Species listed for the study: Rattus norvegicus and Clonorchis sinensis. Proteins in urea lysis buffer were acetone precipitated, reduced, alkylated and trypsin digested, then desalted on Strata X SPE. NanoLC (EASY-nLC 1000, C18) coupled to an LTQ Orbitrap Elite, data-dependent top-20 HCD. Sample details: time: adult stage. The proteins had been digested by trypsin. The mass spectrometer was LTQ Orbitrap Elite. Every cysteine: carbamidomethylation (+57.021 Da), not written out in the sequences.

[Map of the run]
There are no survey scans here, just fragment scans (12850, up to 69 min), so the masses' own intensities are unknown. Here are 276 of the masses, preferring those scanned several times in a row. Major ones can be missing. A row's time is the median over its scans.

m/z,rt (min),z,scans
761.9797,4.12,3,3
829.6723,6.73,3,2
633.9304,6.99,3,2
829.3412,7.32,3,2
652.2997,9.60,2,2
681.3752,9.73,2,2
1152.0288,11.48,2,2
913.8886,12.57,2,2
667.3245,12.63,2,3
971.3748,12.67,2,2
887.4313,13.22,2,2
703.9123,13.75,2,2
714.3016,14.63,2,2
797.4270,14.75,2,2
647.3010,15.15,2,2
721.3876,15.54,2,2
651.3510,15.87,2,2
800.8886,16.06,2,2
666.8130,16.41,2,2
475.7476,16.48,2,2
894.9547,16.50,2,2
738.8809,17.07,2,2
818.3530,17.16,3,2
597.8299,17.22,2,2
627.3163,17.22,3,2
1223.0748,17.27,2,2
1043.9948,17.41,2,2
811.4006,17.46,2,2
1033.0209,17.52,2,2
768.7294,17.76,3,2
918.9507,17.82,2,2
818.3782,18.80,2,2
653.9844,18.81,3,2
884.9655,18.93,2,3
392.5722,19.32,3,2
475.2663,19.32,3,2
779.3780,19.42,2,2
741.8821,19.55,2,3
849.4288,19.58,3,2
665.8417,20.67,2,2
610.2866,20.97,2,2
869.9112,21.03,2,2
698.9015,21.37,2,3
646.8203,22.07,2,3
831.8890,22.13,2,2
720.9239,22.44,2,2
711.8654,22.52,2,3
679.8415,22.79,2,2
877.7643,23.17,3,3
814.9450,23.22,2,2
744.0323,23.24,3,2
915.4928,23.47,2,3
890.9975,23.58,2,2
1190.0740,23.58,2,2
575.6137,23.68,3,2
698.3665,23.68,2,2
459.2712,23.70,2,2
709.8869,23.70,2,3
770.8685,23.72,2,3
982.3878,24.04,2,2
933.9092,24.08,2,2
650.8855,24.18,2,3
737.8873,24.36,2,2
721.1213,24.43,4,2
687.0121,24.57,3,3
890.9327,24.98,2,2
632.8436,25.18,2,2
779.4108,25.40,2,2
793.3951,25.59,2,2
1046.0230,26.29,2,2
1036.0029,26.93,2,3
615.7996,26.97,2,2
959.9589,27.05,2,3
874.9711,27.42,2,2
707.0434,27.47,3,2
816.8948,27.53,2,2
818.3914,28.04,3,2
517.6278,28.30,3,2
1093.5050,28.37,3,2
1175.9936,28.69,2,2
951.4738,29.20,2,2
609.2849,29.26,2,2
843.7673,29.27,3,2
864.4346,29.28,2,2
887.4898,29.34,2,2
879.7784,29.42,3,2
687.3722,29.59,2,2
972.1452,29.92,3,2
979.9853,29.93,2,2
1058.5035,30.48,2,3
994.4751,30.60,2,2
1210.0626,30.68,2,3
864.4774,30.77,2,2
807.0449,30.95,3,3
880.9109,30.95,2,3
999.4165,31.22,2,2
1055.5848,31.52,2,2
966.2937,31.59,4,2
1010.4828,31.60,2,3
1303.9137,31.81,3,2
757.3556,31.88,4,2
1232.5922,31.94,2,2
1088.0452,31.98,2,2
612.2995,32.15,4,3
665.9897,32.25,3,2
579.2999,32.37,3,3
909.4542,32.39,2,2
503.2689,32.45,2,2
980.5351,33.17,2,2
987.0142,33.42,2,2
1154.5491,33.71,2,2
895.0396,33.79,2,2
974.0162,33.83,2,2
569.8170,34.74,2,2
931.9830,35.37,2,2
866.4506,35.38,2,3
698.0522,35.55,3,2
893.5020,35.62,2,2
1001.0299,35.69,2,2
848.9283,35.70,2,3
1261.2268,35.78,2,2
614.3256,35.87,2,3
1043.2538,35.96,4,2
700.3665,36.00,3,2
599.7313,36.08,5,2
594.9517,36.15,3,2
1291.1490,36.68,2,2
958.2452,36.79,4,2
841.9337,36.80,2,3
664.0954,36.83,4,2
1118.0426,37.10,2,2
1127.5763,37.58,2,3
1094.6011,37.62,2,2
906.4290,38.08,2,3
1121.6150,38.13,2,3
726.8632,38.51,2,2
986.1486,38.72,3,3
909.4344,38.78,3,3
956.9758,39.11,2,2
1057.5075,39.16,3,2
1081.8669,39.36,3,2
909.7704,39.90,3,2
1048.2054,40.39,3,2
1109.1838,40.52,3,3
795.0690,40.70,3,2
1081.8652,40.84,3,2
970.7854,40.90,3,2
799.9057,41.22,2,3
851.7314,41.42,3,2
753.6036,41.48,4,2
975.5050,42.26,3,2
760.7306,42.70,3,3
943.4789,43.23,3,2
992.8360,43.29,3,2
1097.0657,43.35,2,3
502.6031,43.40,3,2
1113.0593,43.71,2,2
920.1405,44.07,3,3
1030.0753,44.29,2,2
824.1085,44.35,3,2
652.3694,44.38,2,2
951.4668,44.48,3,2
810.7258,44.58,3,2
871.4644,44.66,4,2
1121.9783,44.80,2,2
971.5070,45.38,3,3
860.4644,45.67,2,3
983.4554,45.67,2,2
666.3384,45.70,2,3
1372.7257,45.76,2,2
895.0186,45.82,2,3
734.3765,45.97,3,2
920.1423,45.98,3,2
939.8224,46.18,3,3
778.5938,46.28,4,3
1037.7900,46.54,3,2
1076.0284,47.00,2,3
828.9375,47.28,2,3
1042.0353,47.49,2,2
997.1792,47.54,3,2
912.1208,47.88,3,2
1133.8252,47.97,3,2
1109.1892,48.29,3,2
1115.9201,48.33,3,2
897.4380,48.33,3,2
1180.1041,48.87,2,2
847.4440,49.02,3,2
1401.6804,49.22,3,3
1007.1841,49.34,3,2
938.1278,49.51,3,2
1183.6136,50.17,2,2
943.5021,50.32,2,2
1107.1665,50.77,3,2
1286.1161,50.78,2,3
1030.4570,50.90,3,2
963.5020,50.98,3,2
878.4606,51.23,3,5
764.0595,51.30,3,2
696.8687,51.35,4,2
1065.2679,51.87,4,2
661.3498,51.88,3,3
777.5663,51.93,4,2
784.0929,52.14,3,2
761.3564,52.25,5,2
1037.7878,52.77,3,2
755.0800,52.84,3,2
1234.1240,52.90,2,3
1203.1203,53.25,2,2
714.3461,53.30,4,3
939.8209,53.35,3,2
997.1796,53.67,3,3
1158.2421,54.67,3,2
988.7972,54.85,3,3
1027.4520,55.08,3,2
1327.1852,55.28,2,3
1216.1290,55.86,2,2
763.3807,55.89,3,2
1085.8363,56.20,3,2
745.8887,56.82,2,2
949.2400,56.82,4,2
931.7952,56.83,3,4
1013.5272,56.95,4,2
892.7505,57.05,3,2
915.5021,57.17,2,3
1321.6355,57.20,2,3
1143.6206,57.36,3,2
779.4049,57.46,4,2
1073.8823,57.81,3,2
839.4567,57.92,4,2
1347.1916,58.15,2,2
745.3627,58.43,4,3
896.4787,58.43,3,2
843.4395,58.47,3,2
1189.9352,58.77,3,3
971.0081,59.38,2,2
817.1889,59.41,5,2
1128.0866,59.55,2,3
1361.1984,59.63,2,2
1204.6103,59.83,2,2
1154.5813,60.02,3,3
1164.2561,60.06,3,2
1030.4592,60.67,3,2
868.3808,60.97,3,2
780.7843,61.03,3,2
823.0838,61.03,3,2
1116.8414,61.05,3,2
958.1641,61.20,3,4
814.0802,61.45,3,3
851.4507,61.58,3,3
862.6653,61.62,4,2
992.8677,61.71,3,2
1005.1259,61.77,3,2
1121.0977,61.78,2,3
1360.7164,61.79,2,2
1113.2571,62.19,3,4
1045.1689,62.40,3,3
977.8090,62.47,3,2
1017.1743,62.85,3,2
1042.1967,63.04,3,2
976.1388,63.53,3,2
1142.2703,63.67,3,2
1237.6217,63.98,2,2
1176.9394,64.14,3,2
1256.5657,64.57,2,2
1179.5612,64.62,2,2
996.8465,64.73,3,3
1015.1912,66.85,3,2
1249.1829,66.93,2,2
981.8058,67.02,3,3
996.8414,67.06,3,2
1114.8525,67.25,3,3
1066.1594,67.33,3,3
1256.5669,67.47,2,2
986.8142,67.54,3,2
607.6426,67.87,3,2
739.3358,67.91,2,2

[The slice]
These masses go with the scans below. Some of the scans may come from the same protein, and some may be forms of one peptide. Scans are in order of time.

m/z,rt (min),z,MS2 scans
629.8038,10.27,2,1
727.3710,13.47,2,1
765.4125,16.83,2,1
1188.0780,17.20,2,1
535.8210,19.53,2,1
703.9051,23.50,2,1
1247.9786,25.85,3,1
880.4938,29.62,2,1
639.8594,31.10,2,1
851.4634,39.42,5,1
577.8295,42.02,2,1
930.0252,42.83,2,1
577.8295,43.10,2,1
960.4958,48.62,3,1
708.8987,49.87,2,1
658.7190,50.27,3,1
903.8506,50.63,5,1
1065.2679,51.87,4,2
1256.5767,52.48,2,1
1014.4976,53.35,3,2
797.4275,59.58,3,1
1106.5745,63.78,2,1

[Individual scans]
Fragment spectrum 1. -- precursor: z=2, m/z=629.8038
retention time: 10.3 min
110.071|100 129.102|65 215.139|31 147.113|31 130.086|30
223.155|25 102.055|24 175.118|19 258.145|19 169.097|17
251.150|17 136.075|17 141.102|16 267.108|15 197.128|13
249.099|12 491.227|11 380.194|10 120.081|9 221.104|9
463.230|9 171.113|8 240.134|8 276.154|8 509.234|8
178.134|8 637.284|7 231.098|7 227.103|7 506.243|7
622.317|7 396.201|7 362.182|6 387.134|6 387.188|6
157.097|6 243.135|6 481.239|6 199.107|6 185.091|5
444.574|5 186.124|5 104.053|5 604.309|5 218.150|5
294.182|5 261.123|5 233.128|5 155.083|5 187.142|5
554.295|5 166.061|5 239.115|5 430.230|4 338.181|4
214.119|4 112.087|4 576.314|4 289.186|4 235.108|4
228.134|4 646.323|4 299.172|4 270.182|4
Fragment assignments: a(1) (102.055), M immonium (104.053), H immonium (110.071), y(1)-H2O (129.102), y(1)-NH3 (130.086), y(1) (147.113), a(2) (215.139), int(HL-CO) (223.155), int(TE) (231.098), int(EH-CO) (239.115), b(2) (243.135), int(EH-H2O) (249.099), int(HL) (251.150), y(2)-H2O (258.145), int(EH) (267.108), y(2) (276.154), int(LEH-H2O) (362.182), int(LEH) (380.194), y(3)-H2O (387.188), a(4) (481.239), b(4)-H2O (491.227), y(4) (506.243), b(4) (509.234), b(5)-H2O (604.309), b(5) (622.317), y(5) (637.284)
Matches:
- ELEHLMTEEK [99%]

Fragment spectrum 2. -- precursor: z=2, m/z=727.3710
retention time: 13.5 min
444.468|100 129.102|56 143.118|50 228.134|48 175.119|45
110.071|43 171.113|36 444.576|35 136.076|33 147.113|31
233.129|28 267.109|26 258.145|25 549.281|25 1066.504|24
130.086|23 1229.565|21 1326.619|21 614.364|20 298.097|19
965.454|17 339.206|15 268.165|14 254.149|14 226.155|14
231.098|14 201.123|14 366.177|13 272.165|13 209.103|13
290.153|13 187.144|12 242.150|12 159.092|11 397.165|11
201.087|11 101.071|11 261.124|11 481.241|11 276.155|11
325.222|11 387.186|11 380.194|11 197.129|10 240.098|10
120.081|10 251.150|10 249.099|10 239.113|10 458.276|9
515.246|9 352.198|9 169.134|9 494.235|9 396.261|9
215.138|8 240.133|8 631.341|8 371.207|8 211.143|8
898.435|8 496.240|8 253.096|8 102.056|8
Fragment assignments: no assignments
Matches: not identified

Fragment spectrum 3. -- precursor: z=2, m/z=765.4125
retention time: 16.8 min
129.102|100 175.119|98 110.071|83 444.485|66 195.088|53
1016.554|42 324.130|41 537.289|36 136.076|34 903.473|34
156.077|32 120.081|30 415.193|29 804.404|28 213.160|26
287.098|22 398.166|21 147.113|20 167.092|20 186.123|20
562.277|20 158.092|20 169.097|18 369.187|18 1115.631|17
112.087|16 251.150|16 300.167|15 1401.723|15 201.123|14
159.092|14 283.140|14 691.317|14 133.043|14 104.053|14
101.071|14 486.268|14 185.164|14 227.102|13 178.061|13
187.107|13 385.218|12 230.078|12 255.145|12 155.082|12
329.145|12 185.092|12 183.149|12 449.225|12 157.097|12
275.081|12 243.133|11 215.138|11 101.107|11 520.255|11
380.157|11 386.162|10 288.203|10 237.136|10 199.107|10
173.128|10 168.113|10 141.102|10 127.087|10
Fragment assignments: a(1) (101.107), R-NH3 immonium (112.087), C(cam) immonium (133.043), y(1)-NH3 (158.092), b(2)-H2O (168.113), b(2)-NH3 (169.097), y(1) (175.119), b(2) (186.123), b(3)-NH3 (283.140), int(GND) (287.098), y(2) (288.203), b(3) (300.167), int(NDV) (329.145), y(3)-NH3 (385.218), b(4)-NH3 (398.166), b(4) (415.193), y(4) (562.277), y(5) (691.317), y(6) (804.404), y(7) (903.473), y(8) (1016.554), y(9) (1115.631), y(12) (1401.723)
Matches:
- KGNDVLVIECNLR [99%]

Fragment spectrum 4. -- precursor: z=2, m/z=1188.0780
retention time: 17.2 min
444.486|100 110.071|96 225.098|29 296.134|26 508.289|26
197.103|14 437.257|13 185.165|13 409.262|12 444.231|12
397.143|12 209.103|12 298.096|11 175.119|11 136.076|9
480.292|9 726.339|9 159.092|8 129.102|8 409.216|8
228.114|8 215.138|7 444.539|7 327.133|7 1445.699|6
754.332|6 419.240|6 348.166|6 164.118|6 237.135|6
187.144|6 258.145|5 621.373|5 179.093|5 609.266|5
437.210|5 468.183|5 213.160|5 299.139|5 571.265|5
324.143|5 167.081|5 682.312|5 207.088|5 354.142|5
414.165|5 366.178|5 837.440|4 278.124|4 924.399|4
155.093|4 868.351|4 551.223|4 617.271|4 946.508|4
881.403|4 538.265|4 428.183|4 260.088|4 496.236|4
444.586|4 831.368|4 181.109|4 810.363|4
Fragment assignments: H immonium (110.071), a(2) (185.165), b(2) (213.160), int(SGD) (260.088), int(SHA-H2O) (278.124), int(SHA) (296.134), int(EHV-H2O) (348.166), int(SEH) (354.142), int(EHV) (366.178), b(4)-H2O (419.240), a(5) (480.292), b(5) (508.289), b(6) (621.373), y(8) (831.368), b(8) (837.440), b(14) (1445.699)
Matches:
- VISHAISEHVEDAGVHSGDATLM [80%]
- other [20%]

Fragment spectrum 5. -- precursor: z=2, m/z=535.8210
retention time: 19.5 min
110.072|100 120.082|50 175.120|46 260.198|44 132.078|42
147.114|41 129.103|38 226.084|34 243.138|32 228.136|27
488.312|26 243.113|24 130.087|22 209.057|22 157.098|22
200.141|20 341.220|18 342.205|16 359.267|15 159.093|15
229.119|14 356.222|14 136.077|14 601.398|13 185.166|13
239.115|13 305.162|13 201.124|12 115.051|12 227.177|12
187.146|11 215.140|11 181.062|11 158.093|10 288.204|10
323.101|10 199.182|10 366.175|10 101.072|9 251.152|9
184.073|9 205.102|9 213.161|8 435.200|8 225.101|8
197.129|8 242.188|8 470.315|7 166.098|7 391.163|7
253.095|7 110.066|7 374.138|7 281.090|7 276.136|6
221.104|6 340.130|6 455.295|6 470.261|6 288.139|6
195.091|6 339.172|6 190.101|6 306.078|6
Fragment assignments: Q immonium (101.072), y(1)-H2O (129.103), y(1)-NH3 (130.087), y(1) (147.114), b(2)-H2O (225.101), b(2)-NH3 (226.084), y(2)-H2O (242.188), b(2) (243.113), y(2) (260.198), b(3)-NH3 (340.130), int(NLI) (341.220), int(IEV) (342.205), int(LIE) (356.222), y(3) (359.267), int(NLIE) (470.261), y(4) (488.312), y(5) (601.398)
Matches:
- NQNLIEVLK [99%]

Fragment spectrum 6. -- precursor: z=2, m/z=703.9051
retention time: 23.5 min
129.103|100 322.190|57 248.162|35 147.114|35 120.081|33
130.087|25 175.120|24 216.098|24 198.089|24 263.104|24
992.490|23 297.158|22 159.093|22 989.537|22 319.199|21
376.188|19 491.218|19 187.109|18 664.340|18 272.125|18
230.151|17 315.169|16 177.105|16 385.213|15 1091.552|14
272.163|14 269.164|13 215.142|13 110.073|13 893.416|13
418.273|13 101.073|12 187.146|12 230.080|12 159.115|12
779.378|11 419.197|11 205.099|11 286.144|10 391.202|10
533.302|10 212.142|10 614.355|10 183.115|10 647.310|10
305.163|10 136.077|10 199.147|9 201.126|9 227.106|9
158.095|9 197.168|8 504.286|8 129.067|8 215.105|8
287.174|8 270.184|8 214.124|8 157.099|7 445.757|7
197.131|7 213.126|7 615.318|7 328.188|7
Fragment assignments: F immonium (120.081), y(1)-H2O (129.103), y(1)-NH3 (130.087), y(1) (147.114), b(2)-H2O (212.142), b(2)-NH3 (213.126), b(2) (230.151), y(2) (248.162), int(LGV) (270.184), int(GVD) (272.125), int(TLG) (272.163), int(DVA) (286.144), y(3) (319.199), int(IDV) (328.188), int(DFI) (376.188), int(LGVD) (385.213), y(4) (418.273), int(GVDF) (419.197), int(DFID) (491.218), y(5) (533.302), b(6) (614.355), b(9) (989.537)
Matches:
- KTLGVDFIDVATK [99%]

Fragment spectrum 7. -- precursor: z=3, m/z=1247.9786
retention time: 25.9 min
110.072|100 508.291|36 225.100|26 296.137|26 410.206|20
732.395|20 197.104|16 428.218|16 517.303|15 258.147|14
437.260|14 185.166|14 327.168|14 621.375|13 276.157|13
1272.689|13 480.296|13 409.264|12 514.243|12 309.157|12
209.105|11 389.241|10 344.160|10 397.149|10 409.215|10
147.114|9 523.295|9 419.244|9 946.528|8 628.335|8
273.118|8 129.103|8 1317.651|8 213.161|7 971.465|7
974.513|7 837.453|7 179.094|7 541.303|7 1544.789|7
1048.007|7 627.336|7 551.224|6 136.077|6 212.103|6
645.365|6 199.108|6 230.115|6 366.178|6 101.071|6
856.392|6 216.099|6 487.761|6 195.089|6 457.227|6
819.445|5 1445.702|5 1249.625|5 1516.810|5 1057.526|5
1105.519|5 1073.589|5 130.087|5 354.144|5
Fragment assignments: Q immonium (101.071), H immonium (110.072), y(1)-H2O (129.103), y(1)-NH3 (130.087), y(1) (147.114), a(2) (185.166), int(SH-CO) (197.104), int(PT) (199.108), int(HA) (209.105), int(TQ-H2O) (212.103), b(2) (213.161), int(SQ) (216.099), int(SH) (225.100), int(TQ) (230.115), y(2)-H2O (258.147), y(2) (276.157), int(SHA) (296.137), int(PTQ-H2O) (309.157), int(PTQ) (327.168), int(SQGA) (344.160), int(SEH) (354.144), int(EHV) (366.178), y(3) (389.241), int(HSGD) (397.149), b(4)-H2O (419.244), int(PTQT) (428.218), a(5) (480.296), b(9)²⁺ (487.761), b(5) (508.291), y(5) (517.303), int(PTQTI) (541.303), b(6) (621.375), y(6)-NH3 (628.335), y(6) (645.365), y(7) (732.395), b(8)-H2O (819.445), b(8) (837.453), y(9) (946.528), b(9) (974.513), b(21)-H2O²⁺ (1048.007), b(10) (1073.589), y(12) (1272.689), b(12) (1317.651), b(14) (1445.702), y(14) (1516.810), b(15) (1544.789)
Matches:
- VISHAISEHVEDAGVHSGDATLMLPTQTISQGAIEK [99%]

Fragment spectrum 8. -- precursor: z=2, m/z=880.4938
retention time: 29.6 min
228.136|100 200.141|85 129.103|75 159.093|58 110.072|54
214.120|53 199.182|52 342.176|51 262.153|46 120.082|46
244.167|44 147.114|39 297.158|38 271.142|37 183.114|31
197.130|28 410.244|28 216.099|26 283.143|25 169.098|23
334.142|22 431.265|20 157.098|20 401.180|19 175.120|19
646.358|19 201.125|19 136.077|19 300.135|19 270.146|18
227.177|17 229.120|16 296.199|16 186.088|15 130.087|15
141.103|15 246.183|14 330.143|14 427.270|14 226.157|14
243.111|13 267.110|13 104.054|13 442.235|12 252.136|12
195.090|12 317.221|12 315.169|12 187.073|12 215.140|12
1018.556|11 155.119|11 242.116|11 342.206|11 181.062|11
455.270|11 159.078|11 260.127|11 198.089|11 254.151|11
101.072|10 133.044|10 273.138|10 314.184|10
Fragment assignments: a(2) (101.072), y(1)-H2O (129.103), y(1)-NH3 (130.087), y(1) (147.114), a(3) (200.141), b(3) (228.136), int(TGT-H2O) (242.116), y(2) (246.183), int(TGT) (260.127), int(GVN) (271.142), int(NIS-H2O) (297.158), a(4) (314.184), int(NIS) (315.169), y(3) (317.221), int(SQN) (330.143), b(4) (342.176), int(SQNA) (401.180), y(4) (431.265), y(6) (646.358), y(10) (1018.556)
Matches:
- AGVNISSITGTLSQNAVK [99%]

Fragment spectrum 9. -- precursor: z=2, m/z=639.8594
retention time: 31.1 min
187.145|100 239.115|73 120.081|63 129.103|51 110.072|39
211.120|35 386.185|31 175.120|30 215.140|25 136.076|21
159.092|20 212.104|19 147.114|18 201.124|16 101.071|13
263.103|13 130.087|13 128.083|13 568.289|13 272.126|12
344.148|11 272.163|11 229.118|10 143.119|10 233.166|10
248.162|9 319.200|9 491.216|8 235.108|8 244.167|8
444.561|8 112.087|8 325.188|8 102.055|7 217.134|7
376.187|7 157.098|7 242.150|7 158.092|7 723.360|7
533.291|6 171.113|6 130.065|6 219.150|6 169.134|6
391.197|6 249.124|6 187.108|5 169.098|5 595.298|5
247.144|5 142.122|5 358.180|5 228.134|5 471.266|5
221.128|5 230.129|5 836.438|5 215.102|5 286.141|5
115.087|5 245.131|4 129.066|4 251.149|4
Relative to scan 6, this peptide measures about 128.09 Da lighter. Recurring here: that scan's y(1), y(2), y(3) and y(5).
Fragment assignments: F immonium (120.081), y(1)-H2O (129.103), y(1)-NH3 (130.087), y(1) (147.114), a(2) (187.145), b(2) (215.140), a(3) (244.167), y(2) (248.162), int(GVD) (272.126), b(3) (272.163), int(DVA) (286.141), y(3) (319.200), int(DFI) (376.187), int(DFID) (491.216), y(5) (533.291)
Matches:
- TLGVDFIDVATK [99%]

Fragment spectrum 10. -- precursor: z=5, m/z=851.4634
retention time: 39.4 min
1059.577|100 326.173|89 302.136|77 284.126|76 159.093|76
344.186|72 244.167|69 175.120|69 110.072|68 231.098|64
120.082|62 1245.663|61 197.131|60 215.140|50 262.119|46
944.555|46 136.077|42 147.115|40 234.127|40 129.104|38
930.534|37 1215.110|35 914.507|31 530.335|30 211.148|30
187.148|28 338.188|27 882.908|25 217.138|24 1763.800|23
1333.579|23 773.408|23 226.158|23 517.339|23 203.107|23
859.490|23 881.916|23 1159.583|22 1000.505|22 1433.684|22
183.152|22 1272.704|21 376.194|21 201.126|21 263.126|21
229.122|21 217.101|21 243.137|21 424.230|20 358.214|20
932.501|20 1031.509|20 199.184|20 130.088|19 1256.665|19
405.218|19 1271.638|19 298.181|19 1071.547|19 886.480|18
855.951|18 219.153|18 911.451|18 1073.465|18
Fragment assignments: H immonium (110.072), Y immonium (136.077), y(1) (175.120), b(3)-H2O (284.126), b(3) (302.136), y(4) (530.335), y(20)³⁺ (773.408), y(7) (859.490), y(8) (930.534), y(9) (1059.577), y(20)²⁺ (1159.583), y(21)-NH3²⁺ (1215.110), y(22)-NH3²⁺ (1271.638)
Matches:
- DSVIIGGYREPLPSPLIQPIRPEQAENSHEATLDILER [60%]
- other [40%]

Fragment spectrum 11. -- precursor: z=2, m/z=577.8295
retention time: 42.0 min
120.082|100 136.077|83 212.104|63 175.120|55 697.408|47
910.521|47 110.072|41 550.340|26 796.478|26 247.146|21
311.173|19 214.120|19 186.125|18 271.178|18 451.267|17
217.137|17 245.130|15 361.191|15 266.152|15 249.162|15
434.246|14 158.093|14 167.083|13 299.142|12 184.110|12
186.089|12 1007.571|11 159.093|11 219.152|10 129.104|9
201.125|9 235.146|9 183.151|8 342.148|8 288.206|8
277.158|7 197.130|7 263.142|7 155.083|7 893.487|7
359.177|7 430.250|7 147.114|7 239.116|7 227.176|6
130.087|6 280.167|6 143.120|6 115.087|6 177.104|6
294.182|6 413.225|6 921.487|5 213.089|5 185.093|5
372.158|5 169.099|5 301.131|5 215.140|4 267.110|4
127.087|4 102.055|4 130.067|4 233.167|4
Fragment assignments: F immonium (120.082), Y immonium (136.077), y(1)-NH3 (158.093), y(1) (175.120), int(PN-CO) (184.110), int(NV-CO) (186.125), int(PN) (212.104), int(NV) (214.120), a(2) (217.137), int(VF-CO) (219.152), int(VY-CO) (235.146), b(2) (245.130), int(VF) (247.146), int(YL-CO) (249.162), int(VY) (263.142), y(2)-NH3 (271.178), int(YL) (277.158), y(2) (288.206), int(PNV) (311.173), b(3)-NH3 (342.148), b(3) (359.177), int(NVF) (361.191), y(3)-NH3 (434.246), y(3) (451.267), y(4) (550.340), y(5) (697.408), y(6) (796.478), y(7)-NH3 (893.487), y(7) (910.521), y(8) (1007.571)
Matches:
- FPNVFVYLR [99%]

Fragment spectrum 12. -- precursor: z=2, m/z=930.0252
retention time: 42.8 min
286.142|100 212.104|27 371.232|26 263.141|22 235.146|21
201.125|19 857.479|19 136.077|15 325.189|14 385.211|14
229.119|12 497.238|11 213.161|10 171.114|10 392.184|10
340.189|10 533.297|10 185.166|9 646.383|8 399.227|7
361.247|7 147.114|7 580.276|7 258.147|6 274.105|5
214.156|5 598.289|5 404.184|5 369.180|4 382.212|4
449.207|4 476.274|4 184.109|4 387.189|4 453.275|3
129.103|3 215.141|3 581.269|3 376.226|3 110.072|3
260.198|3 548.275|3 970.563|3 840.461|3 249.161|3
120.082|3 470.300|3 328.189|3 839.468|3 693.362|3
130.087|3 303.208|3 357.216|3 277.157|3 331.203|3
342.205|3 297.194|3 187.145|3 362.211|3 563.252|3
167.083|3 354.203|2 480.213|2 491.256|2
Fragment assignments: y(1)-H2O (129.103), y(1)-NH3 (130.087), Y immonium (136.077), y(1) (147.114), b(2) (171.114), a(3) (258.147), y(2) (260.198), int(GDT) (274.105), b(3) (286.142), int(LPN) (325.189), int(DIV) (328.189), int(ELP) (340.189), int(VEL) (342.205), y(3) (361.247), int(VYV) (362.211), a(4) (371.232), int(IVY) (376.226), int(PNLG) (382.212), int(GDIV) (385.211), int(LGDT) (387.189), int(YVE) (392.184), b(4) (399.227), y(4) (476.274), int(DIVY) (491.256), int(PNLGD) (497.238), y(5) (533.297), int(PNLGDT) (598.289), y(6) (646.383), y(8)-H2O (839.468), y(8) (857.479), y(9) (970.563)
Matches:
- LGDIVYVELPNLGDTIK [99%]

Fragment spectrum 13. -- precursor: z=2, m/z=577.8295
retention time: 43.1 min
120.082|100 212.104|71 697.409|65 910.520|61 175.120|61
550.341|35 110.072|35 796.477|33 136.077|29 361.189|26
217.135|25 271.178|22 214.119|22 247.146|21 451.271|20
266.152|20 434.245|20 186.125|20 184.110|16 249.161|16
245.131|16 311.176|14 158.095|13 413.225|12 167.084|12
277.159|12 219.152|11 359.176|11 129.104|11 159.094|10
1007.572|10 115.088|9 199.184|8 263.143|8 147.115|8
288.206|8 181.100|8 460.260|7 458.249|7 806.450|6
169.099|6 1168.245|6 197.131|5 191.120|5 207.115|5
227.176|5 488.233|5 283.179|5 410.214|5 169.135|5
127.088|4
Same precursor as scan 11. Recurring here: scan 11's y(1), y(2), y(3), y(4), y(5), y(6), y(7) and y(8).
Fragment assignments: F immonium (120.082), Y immonium (136.077), y(1)-NH3 (158.095), y(1) (175.120), int(PN-CO) (184.110), int(NV-CO) (186.125), int(PN) (212.104), int(NV) (214.119), a(2) (217.135), int(VF-CO) (219.152), b(2) (245.131), int(VF) (247.146), int(YL-CO) (249.161), int(VY) (263.143), y(2)-NH3 (271.178), int(YL) (277.159), y(2) (288.206), int(PNV) (311.176), b(3) (359.176), int(NVF) (361.189), int(FVY) (410.214), y(3)-NH3 (434.245), y(3) (451.271), b(4) (458.249), int(NVFV) (460.260), y(4) (550.341), y(5) (697.409), y(6) (796.477), y(7) (910.520), y(8) (1007.572)
Matches:
- FPNVFVYLR [99%]

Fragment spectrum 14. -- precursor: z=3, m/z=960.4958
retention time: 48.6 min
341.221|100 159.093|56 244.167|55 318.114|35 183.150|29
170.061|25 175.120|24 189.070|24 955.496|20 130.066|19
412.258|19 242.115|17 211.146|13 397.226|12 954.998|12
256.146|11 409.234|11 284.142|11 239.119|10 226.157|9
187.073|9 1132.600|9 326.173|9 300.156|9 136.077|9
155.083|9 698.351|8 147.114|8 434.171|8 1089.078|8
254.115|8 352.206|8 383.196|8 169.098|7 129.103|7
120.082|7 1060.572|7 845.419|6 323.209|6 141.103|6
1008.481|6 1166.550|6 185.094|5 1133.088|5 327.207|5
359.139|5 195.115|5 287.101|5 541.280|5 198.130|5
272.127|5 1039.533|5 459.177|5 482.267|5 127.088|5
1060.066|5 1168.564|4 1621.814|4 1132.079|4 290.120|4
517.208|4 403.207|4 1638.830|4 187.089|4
Fragment assignments: F immonium (120.082), W immonium (159.093), y(1) (175.120), b(2) (189.070), int(SGP) (242.115), int(PSS-H2O) (254.115), int(PSS) (272.127), a(3) (290.120), int(GEL) (300.156), b(3) (318.114), y(3) (409.234), int(PLPSS) (482.267), y(16)²⁺ (954.998), y(16)²⁺+i (955.496), y(8)-NH3 (1039.533), y(18)²⁺ (1060.066), y(18)²⁺+i (1060.572), y(9)-NH3 (1168.564)
Matches:
- MGELWSGPLPSSPILEEWTGFRPHR [90%]

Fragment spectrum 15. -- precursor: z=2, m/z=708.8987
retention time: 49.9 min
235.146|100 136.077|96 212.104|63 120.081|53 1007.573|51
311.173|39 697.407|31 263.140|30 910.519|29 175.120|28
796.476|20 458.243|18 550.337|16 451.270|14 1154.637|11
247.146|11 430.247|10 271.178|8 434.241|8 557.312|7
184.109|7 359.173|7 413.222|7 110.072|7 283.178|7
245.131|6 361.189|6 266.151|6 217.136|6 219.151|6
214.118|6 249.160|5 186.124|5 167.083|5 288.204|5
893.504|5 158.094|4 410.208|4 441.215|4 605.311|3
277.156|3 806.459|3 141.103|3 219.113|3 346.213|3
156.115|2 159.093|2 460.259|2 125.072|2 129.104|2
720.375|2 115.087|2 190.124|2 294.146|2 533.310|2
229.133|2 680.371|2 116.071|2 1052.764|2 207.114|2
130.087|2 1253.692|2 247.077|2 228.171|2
Compared with scan 11, the neutral mass is about 262.14 Da heavier. Recurring here: scan 11's y(1), y(2), y(3), y(4), y(5), y(6), y(7) and y(8).
Fragment assignments: F immonium (120.081), Y immonium (136.077), y(1)-NH3 (158.094), y(1) (175.120), int(PN-CO) (184.109), int(NV-CO) (186.124), int(PN) (212.104), int(NV) (214.118), int(VF-CO) (219.151), a(2) (235.146), b(2)-H2O (245.131), int(VF) (247.146), int(YL-CO) (249.160), b(2) (263.140), y(2)-NH3 (271.178), int(YL) (277.156), y(2) (288.204), int(PNV) (311.173), int(VFV) (346.213), int(FPN) (359.173), int(NVF) (361.189), b(3) (410.208), y(3)-NH3 (434.241), y(3) (451.270), int(VFPN) (458.243), int(NVFV) (460.259), y(4)-NH3 (533.310), y(4) (550.337), int(PNVFV) (557.312), y(5) (697.407), b(6) (720.375), y(6) (796.476), y(7) (910.519), y(8) (1007.573), y(9) (1154.637)
Matches:
- YVFPNVFVYLR [99%]

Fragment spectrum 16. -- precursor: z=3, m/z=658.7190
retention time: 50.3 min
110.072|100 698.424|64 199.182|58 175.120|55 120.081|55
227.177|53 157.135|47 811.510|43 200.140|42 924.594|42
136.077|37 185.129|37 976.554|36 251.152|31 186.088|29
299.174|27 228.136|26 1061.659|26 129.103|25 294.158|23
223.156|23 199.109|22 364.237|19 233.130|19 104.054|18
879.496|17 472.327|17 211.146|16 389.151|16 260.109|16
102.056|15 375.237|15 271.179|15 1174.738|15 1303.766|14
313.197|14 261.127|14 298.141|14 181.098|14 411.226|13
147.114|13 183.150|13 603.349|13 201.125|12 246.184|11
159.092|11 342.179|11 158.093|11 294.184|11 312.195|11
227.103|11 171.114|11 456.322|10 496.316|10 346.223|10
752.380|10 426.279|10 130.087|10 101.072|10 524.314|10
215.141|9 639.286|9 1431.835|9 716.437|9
Fragment assignments: Q immonium (101.072), E immonium (102.056), M immonium (104.054), H immonium (110.072), a(2) (157.135), y(1)-NH3 (158.093), y(1) (175.120), b(2) (185.129), a(3) (271.179), int(PEA) (298.141), b(3) (299.174), int(LHL) (364.237), int(MQE) (389.151), int(LPEA) (411.226), y(4) (472.327), int(PEALI) (524.314), y(6) (698.424), y(7) (811.510), y(8) (924.594), y(9) (1061.659), y(10) (1174.738), y(12) (1431.835)
Matches:
- IANIMQELHLLPEALIR [99%]

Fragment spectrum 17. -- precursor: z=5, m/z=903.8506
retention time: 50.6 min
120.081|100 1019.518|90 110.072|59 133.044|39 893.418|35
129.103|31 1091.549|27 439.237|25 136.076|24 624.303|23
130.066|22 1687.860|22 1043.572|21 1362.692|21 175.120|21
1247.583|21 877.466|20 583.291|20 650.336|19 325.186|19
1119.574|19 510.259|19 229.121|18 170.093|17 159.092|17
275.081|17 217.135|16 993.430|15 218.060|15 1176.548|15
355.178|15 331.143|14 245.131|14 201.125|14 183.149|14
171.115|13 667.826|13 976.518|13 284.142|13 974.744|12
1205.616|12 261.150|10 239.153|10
Fragment assignments: H immonium (110.072), F immonium (120.081), C(cam) immonium (133.044), int(GI) (171.115), y(1) (175.120), int(IS) (201.125), int(PF-CO) (217.135), int(CG) (218.060), b(2)-NH3 (239.153), int(PF) (245.131), b(4)²⁺ (261.150), int(CN) (275.081), int(CGI) (331.143), b(7)²⁺ (439.237), y(8)²⁺ (510.259), y(4) (583.291), b(5) (650.336), b(11)²⁺ (667.826), b(7) (877.466), b(8) (976.518), y(8) (1019.518), b(9) (1091.549), b(10) (1205.616), y(11) (1362.692), y(14) (1687.860)
Matches:
- VRHQELNVDNECNFFACGISSVIHPLN(deam)PFVPTTHFNFR picked at isotope +1 [45%]
- VRHQELNVDNECNFFACGISSVIHPLNPFVPTTHFNFR picked at isotope +2 [35%]
- VRHQELNVDNECN(deam)FFACGISSVIHPLNPFVPTTHFNFR picked at isotope +1 [10%]

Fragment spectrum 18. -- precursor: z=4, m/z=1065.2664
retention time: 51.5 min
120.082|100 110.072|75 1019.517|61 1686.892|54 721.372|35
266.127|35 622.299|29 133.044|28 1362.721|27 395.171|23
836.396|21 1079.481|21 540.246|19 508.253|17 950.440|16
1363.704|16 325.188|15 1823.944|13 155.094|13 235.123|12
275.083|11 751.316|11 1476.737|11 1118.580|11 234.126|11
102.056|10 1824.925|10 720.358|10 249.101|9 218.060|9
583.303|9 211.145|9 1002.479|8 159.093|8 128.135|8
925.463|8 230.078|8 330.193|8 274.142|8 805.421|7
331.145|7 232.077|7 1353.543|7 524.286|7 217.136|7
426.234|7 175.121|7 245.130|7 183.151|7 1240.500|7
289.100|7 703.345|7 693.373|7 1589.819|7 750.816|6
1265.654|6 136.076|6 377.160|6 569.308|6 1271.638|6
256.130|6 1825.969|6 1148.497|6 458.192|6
Fragment assignments: E immonium (102.056), H immonium (110.072), F immonium (120.082), C(cam) immonium (133.044), y(1) (175.121), int(PL-CO) (183.151), int(PL) (211.145), int(PF-CO) (217.136), int(CG) (218.060), int(DN) (230.078), int(AC) (232.077), int(HP) (235.123), int(PF) (245.130), b(2)-NH3 (249.101), int(SSV-H2O) (256.130), b(2) (266.127), int(SSV) (274.142), int(CN) (275.083), int(ACG) (289.100), int(PLN) (325.188), int(CGI) (331.145), b(3)-H2O (377.160), b(3) (395.171), int(VDNE) (458.192), b(4) (508.253), b(9)²⁺ (540.246), y(4) (583.303), b(5) (622.299), a(6) (693.373), y(5) (720.358), b(6) (721.372), b(12)²⁺ (750.816), b(12)²⁺+i (751.316), b(7) (836.396), b(8) (950.440), y(8)-NH3 (1002.479), y(8) (1019.517), b(9) (1079.481), y(9) (1118.580), y(10) (1265.654), b(11) (1353.543), y(11) (1362.721), y(12) (1476.737), y(13) (1589.819), y(14) (1686.892), y(15) (1823.944)
Matches:
- HQELNVDNECNFFACGISSVIHPLNPFVPTTHFNFR [99%]

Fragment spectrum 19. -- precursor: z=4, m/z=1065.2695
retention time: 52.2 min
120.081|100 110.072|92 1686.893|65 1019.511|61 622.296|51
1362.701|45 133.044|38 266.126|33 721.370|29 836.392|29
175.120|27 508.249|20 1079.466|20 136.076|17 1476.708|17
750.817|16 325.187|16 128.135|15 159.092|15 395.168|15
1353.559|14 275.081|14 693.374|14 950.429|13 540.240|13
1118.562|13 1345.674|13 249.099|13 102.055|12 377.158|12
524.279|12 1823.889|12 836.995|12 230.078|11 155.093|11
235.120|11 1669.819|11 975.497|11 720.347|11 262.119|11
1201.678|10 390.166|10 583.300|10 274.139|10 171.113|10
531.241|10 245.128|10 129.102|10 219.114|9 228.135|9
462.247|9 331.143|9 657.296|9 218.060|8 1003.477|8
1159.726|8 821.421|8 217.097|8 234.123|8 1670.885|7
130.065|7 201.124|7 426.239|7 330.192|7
The same precursor as scan 18. Recurring here: that scan's b(12)²⁺, y(1), y(4), y(5), y(8), y(9), y(11) and y(14).
Fragment assignments: E immonium (102.055), H immonium (110.072), F immonium (120.081), C(cam) immonium (133.044), int(GI) (171.113), y(1) (175.120), int(IS) (201.124), int(CG) (218.060), int(FA) (219.114), int(LN) (228.135), int(DN) (230.078), int(NF-CO) (234.123), int(HP) (235.120), int(PF) (245.128), b(2)-NH3 (249.099), int(NF) (262.119), b(2) (266.126), int(SSV) (274.139), int(CN) (275.081), int(PLN) (325.187), int(CGI) (331.143), b(3)-H2O (377.158), b(3) (395.168), int(HPLN) (462.247), b(4) (508.249), b(9)-H2O²⁺ (531.241), b(9)²⁺ (540.240), y(4) (583.300), b(5) (622.296), a(6) (693.374), y(5) (720.347), b(6) (721.370), b(12)²⁺ (750.817), y(6) (821.421), b(7) (836.392), b(8) (950.429), y(8) (1019.511), b(9) (1079.466), y(9) (1118.562), y(11)-NH3 (1345.674), b(11) (1353.559), y(11) (1362.701), y(14)-NH3 (1669.819), y(14) (1686.893)
Matches:
- HQELNVDNECNFFACGISSVIHPLNPFVPTTHFNFR [99%]

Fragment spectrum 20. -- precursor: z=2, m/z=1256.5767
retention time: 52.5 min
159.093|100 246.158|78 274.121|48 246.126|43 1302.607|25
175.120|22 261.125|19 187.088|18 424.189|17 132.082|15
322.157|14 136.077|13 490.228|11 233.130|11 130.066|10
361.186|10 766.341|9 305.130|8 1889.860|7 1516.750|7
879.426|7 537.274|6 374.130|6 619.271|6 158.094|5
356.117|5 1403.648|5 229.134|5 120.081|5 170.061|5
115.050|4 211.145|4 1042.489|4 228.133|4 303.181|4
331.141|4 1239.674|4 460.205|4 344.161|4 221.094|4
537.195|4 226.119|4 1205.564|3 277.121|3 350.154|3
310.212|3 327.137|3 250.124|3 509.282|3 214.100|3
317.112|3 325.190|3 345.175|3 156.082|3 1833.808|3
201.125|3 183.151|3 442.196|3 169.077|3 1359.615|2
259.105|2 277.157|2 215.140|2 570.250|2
Fragment assignments: int(GG) (115.050), F immonium (120.081), Y immonium (136.077), y(1)-NH3 (158.094), W immonium (159.093), y(1) (175.120), int(LT) (215.140), int(YG) (221.094), y(2)-NH3 (229.134), int(PY-CO) (233.130), a(2) (246.126), y(2) (246.158), int(GGGS) (259.105), int(PY) (261.125), b(2) (274.121), int(FE) (277.121), int(YL) (277.157), int(GGSD) (317.112), int(WY-CO) (322.157), int(YY) (327.137), y(3)-NH3 (344.161), int(WY) (350.154), y(3) (361.186), int(PYY) (424.189), b(3) (460.205), y(4) (490.228), int(PYYL) (537.274), y(5) (619.271), y(6) (766.341), y(7) (879.426), y(8) (1042.489), y(9) (1205.564), y(10) (1302.607), y(11) (1403.648), y(12) (1516.750), y(17) (1889.860)
Matches:
- SWWYGGGSDLTPYYLFEEDAR [98%]

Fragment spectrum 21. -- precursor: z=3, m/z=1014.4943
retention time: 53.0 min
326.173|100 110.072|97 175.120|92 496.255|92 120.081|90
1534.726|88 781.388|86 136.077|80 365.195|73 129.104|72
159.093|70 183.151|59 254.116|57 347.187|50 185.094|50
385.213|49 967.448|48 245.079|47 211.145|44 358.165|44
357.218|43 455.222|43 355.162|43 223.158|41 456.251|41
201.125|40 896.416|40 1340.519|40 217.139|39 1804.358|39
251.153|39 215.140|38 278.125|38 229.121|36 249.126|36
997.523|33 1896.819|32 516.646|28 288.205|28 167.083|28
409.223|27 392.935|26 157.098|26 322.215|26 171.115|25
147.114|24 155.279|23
Fragment assignments: H immonium (110.072), F immonium (120.081), int(SP-CO) (157.098), W immonium (159.093), int(SP-H2O) (167.083), int(GL) (171.115), y(1) (175.120), int(PL-CO) (183.151), int(SP) (185.094), int(VT) (201.125), int(PL) (211.145), a(2) (223.158), int(LD) (229.121), int(DE) (245.079), b(2) (251.153), int(PLD) (326.173), b(3)-H2O (347.187), int(PQE) (355.162), int(LDE) (358.165), b(3) (365.195), int(PSVT) (385.213), y(3) (409.223), y(4) (496.255), y(7) (781.388), y(8) (896.416), y(9) (967.448)
Matches:
- HLNPQEWMSPSVTPLDELAN(deam)GLDSSFR [90%]

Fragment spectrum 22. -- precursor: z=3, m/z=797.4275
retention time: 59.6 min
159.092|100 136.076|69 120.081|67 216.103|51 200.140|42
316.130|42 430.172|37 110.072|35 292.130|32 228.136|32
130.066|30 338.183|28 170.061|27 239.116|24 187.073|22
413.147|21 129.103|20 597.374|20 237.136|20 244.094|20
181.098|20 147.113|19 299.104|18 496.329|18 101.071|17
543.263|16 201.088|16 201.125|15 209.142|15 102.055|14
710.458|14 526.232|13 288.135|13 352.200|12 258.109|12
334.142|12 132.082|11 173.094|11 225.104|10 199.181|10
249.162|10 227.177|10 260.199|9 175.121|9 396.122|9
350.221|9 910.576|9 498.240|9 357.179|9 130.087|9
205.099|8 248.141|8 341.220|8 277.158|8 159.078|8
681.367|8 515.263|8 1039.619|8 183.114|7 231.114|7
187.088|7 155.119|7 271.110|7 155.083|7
Fragment assignments: Q immonium (101.071), E immonium (102.055), H immonium (110.072), F immonium (120.081), y(1)-H2O (129.103), y(1)-NH3 (130.087), Y immonium (136.076), y(1) (147.113), int(GE-CO) (159.078), W immonium (159.092), int(EA-CO) (173.094), int(SL-H2O) (183.114), int(GE) (187.073), int(II-CO) (199.181), int(NI-CO) (200.140), int(EA) (201.088), int(SL) (201.125), int(FG) (205.099), int(HV-CO) (209.142), int(II) (227.177), int(NI) (228.136), int(HV) (237.136), int(TH) (239.116), int(EN) (244.094), int(IY-CO) (249.162), int(GEA) (258.109), y(2) (260.199), int(IY) (277.158), a(2) (288.135), int(YQ) (292.130), b(2) (316.130), int(FGE) (334.142), int(THV) (338.183), int(NII) (341.220), int(HVI) (350.221), int(ITH) (352.200), int(ENI) (357.179), b(3)-NH3 (413.147), b(3) (430.172), y(4) (496.329), a(4) (515.263), b(4)-NH3 (526.232), b(4) (543.263), y(5) (597.374), y(6) (710.458), y(8) (910.576), y(9) (1039.619)
Matches:
- WENIIYQFGEAESLITHVIK [99%]

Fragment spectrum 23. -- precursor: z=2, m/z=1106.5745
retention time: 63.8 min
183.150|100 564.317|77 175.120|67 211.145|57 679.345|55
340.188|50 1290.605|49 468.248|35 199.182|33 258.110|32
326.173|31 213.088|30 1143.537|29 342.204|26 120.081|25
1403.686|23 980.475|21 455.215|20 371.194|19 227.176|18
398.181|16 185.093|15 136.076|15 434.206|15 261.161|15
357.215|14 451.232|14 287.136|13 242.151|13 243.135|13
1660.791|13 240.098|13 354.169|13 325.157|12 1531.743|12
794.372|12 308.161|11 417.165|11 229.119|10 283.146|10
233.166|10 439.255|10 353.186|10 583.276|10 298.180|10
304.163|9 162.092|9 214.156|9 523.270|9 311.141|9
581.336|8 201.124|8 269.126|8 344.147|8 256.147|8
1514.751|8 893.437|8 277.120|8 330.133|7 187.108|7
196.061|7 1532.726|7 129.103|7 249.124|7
Fragment assignments: F immonium (120.081), Y immonium (136.076), y(1) (175.120), int(PI-CO) (183.150), int(DP-CO) (185.093), int(SV) (187.108), a(2) (199.182), int(LD-CO) (201.124), int(PI) (211.145), int(DP) (213.088), int(QI-CO) (214.156), b(2) (227.176), int(LD) (229.119), int(IF-CO) (233.166), int(EQ-H2O) (240.098), int(QI) (242.151), int(IE) (243.135), int(FE-CO) (249.124), int(EQ) (258.110), int(IF) (261.161), int(FE) (277.120), int(FY-CO) (283.146), y(2)-NH3 (287.136), y(2) (304.163), int(FY) (311.141), int(LDP) (326.173), int(VDD) (330.133), int(PIE) (340.188), b(3) (342.204), int(DDL) (344.147), int(IEQ-H2O) (353.186), int(IEQ) (371.194), int(SVDD) (417.165), y(3)-NH3 (434.206), b(4) (439.255), y(3) (451.232), int(DPIE) (455.215), int(PIEQ) (468.248), y(4) (564.317), int(PIEQI) (581.336), y(5) (679.345), y(6) (794.372), y(7) (893.437), y(8) (980.475), y(9) (1143.537), y(10) (1290.605), y(11) (1403.686), y(12) (1531.743), y(13) (1660.791)
Matches:
- LLDPIEQIFYSVDDLFER [99%]

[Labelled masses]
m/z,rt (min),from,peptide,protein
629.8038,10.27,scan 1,ELEHLMTEEK,Glycine cleavage system H protein (A0A3R7CAX0)
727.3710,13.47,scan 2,no label,-
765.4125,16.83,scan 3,KGNDVLVIECNLR,Cps1
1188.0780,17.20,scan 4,VISHAISEHVEDAGVHSGDATLM (uncertain),"Cps1, if the peptide is right"
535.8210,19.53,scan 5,NQNLIEVLK,coproporphyrinogen oxidase (A0A8T1MJZ3)
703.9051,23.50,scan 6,KTLGVDFIDVATK,Cps1
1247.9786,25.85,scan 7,VISHAISEHVEDAGVHSGDATLMLPTQTISQGAIEK,Cps1
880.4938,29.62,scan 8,AGVNISSITGTLSQNAVK,coproporphyrinogen oxidase (A0A8T1MJZ3)
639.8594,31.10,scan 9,TLGVDFIDVATK,Cps1
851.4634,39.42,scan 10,DSVIIGGYREPLPSPLIQPIRPEQAENSHEATLDILER (uncertain),"D-aspartate oxidase (A0A8T1MQ55), if the peptide is right"
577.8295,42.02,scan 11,FPNVFVYLR,Ectonucleotide pyrophosphatase/phosphodiesterase member 5 (A0A3R7G6G1)
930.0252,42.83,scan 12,LGDIVYVELPNLGDTIK,Glycine cleavage system H protein (A0A3R7CAX0)
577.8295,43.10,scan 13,FPNVFVYLR,Ectonucleotide pyrophosphatase/phosphodiesterase member 5 (A0A3R7G6G1)
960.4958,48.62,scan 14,MGELWSGPLPSSPILEEWTGFRPHR,D-aspartate oxidase (A0A8T1MQ55)
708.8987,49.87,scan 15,YVFPNVFVYLR,Ectonucleotide pyrophosphatase/phosphodiesterase member 5 (A0A3R7G6G1)
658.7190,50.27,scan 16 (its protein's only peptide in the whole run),IANIMQELHLLPEALIR,Protein-serine/threonine kinase (A0A8T1MFZ2) (rests on one peptide)
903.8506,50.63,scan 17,VRHQELNVDNECNFFACGISSVIHPLN(deam)PFVPTTHFNFR picked at isotope +1 (uncertain),coproporphyrinogen oxidase (A0A8T1MJZ3)
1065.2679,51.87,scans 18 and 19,HQELNVDNECNFFACGISSVIHPLNPFVPTTHFNFR,coproporphyrinogen oxidase (A0A8T1MJZ3)
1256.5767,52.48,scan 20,SWWYGGGSDLTPYYLFEEDAR,coproporphyrinogen oxidase (A0A8T1MJZ3)
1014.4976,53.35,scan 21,HLNPQEWMSPSVTPLDELAN(deam)GLDSSFR,coproporphyrinogen oxidase (A0A8T1MJZ3)
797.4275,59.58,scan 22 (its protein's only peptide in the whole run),WENIIYQFGEAESLITHVIK,Probable imidazolonepropionase (G7YT62) (rests on one peptide)
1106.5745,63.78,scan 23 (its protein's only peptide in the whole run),LLDPIEQIFYSVDDLFER,Rab GDP dissociation inhibitor (A0A3R7G8T9) (rests on one peptide)

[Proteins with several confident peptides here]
- Scans 1 and 12: 2 peptides of Glycine cleavage system H protein (CSKR_108049, A0A3R7CAX0). These scans cover residues 146-162 and 221-230 of its 252 residues.
- Scans 3, 6, 7 and 9: 4 peptides of Carbamoyl-phosphate synthase [ammonia], mitochondrial (Cps1, P07756, Rattus norvegicus). These scans cover residues 1187-1222, 1247-1259 and 1269-1281 of its 1500 residues. Scan 4 may belong here too.
- Scans 5, 8, 17, 18, 19, 20 and 21: 6 peptides of coproporphyrinogen oxidase (CSKR_201029, A0A8T1MJZ3). These scans cover residues 65-91, 145-162, 166-203, 215-235 and 380-388 of its 394 residues.
- Scans 11, 13 and 15: 2 peptides of Ectonucleotide pyrophosphatase/phosphodiesterase member 5 (CSKR_108515, A0A3R7G6G1). These scans cover residues 84-94 of its 713 residues.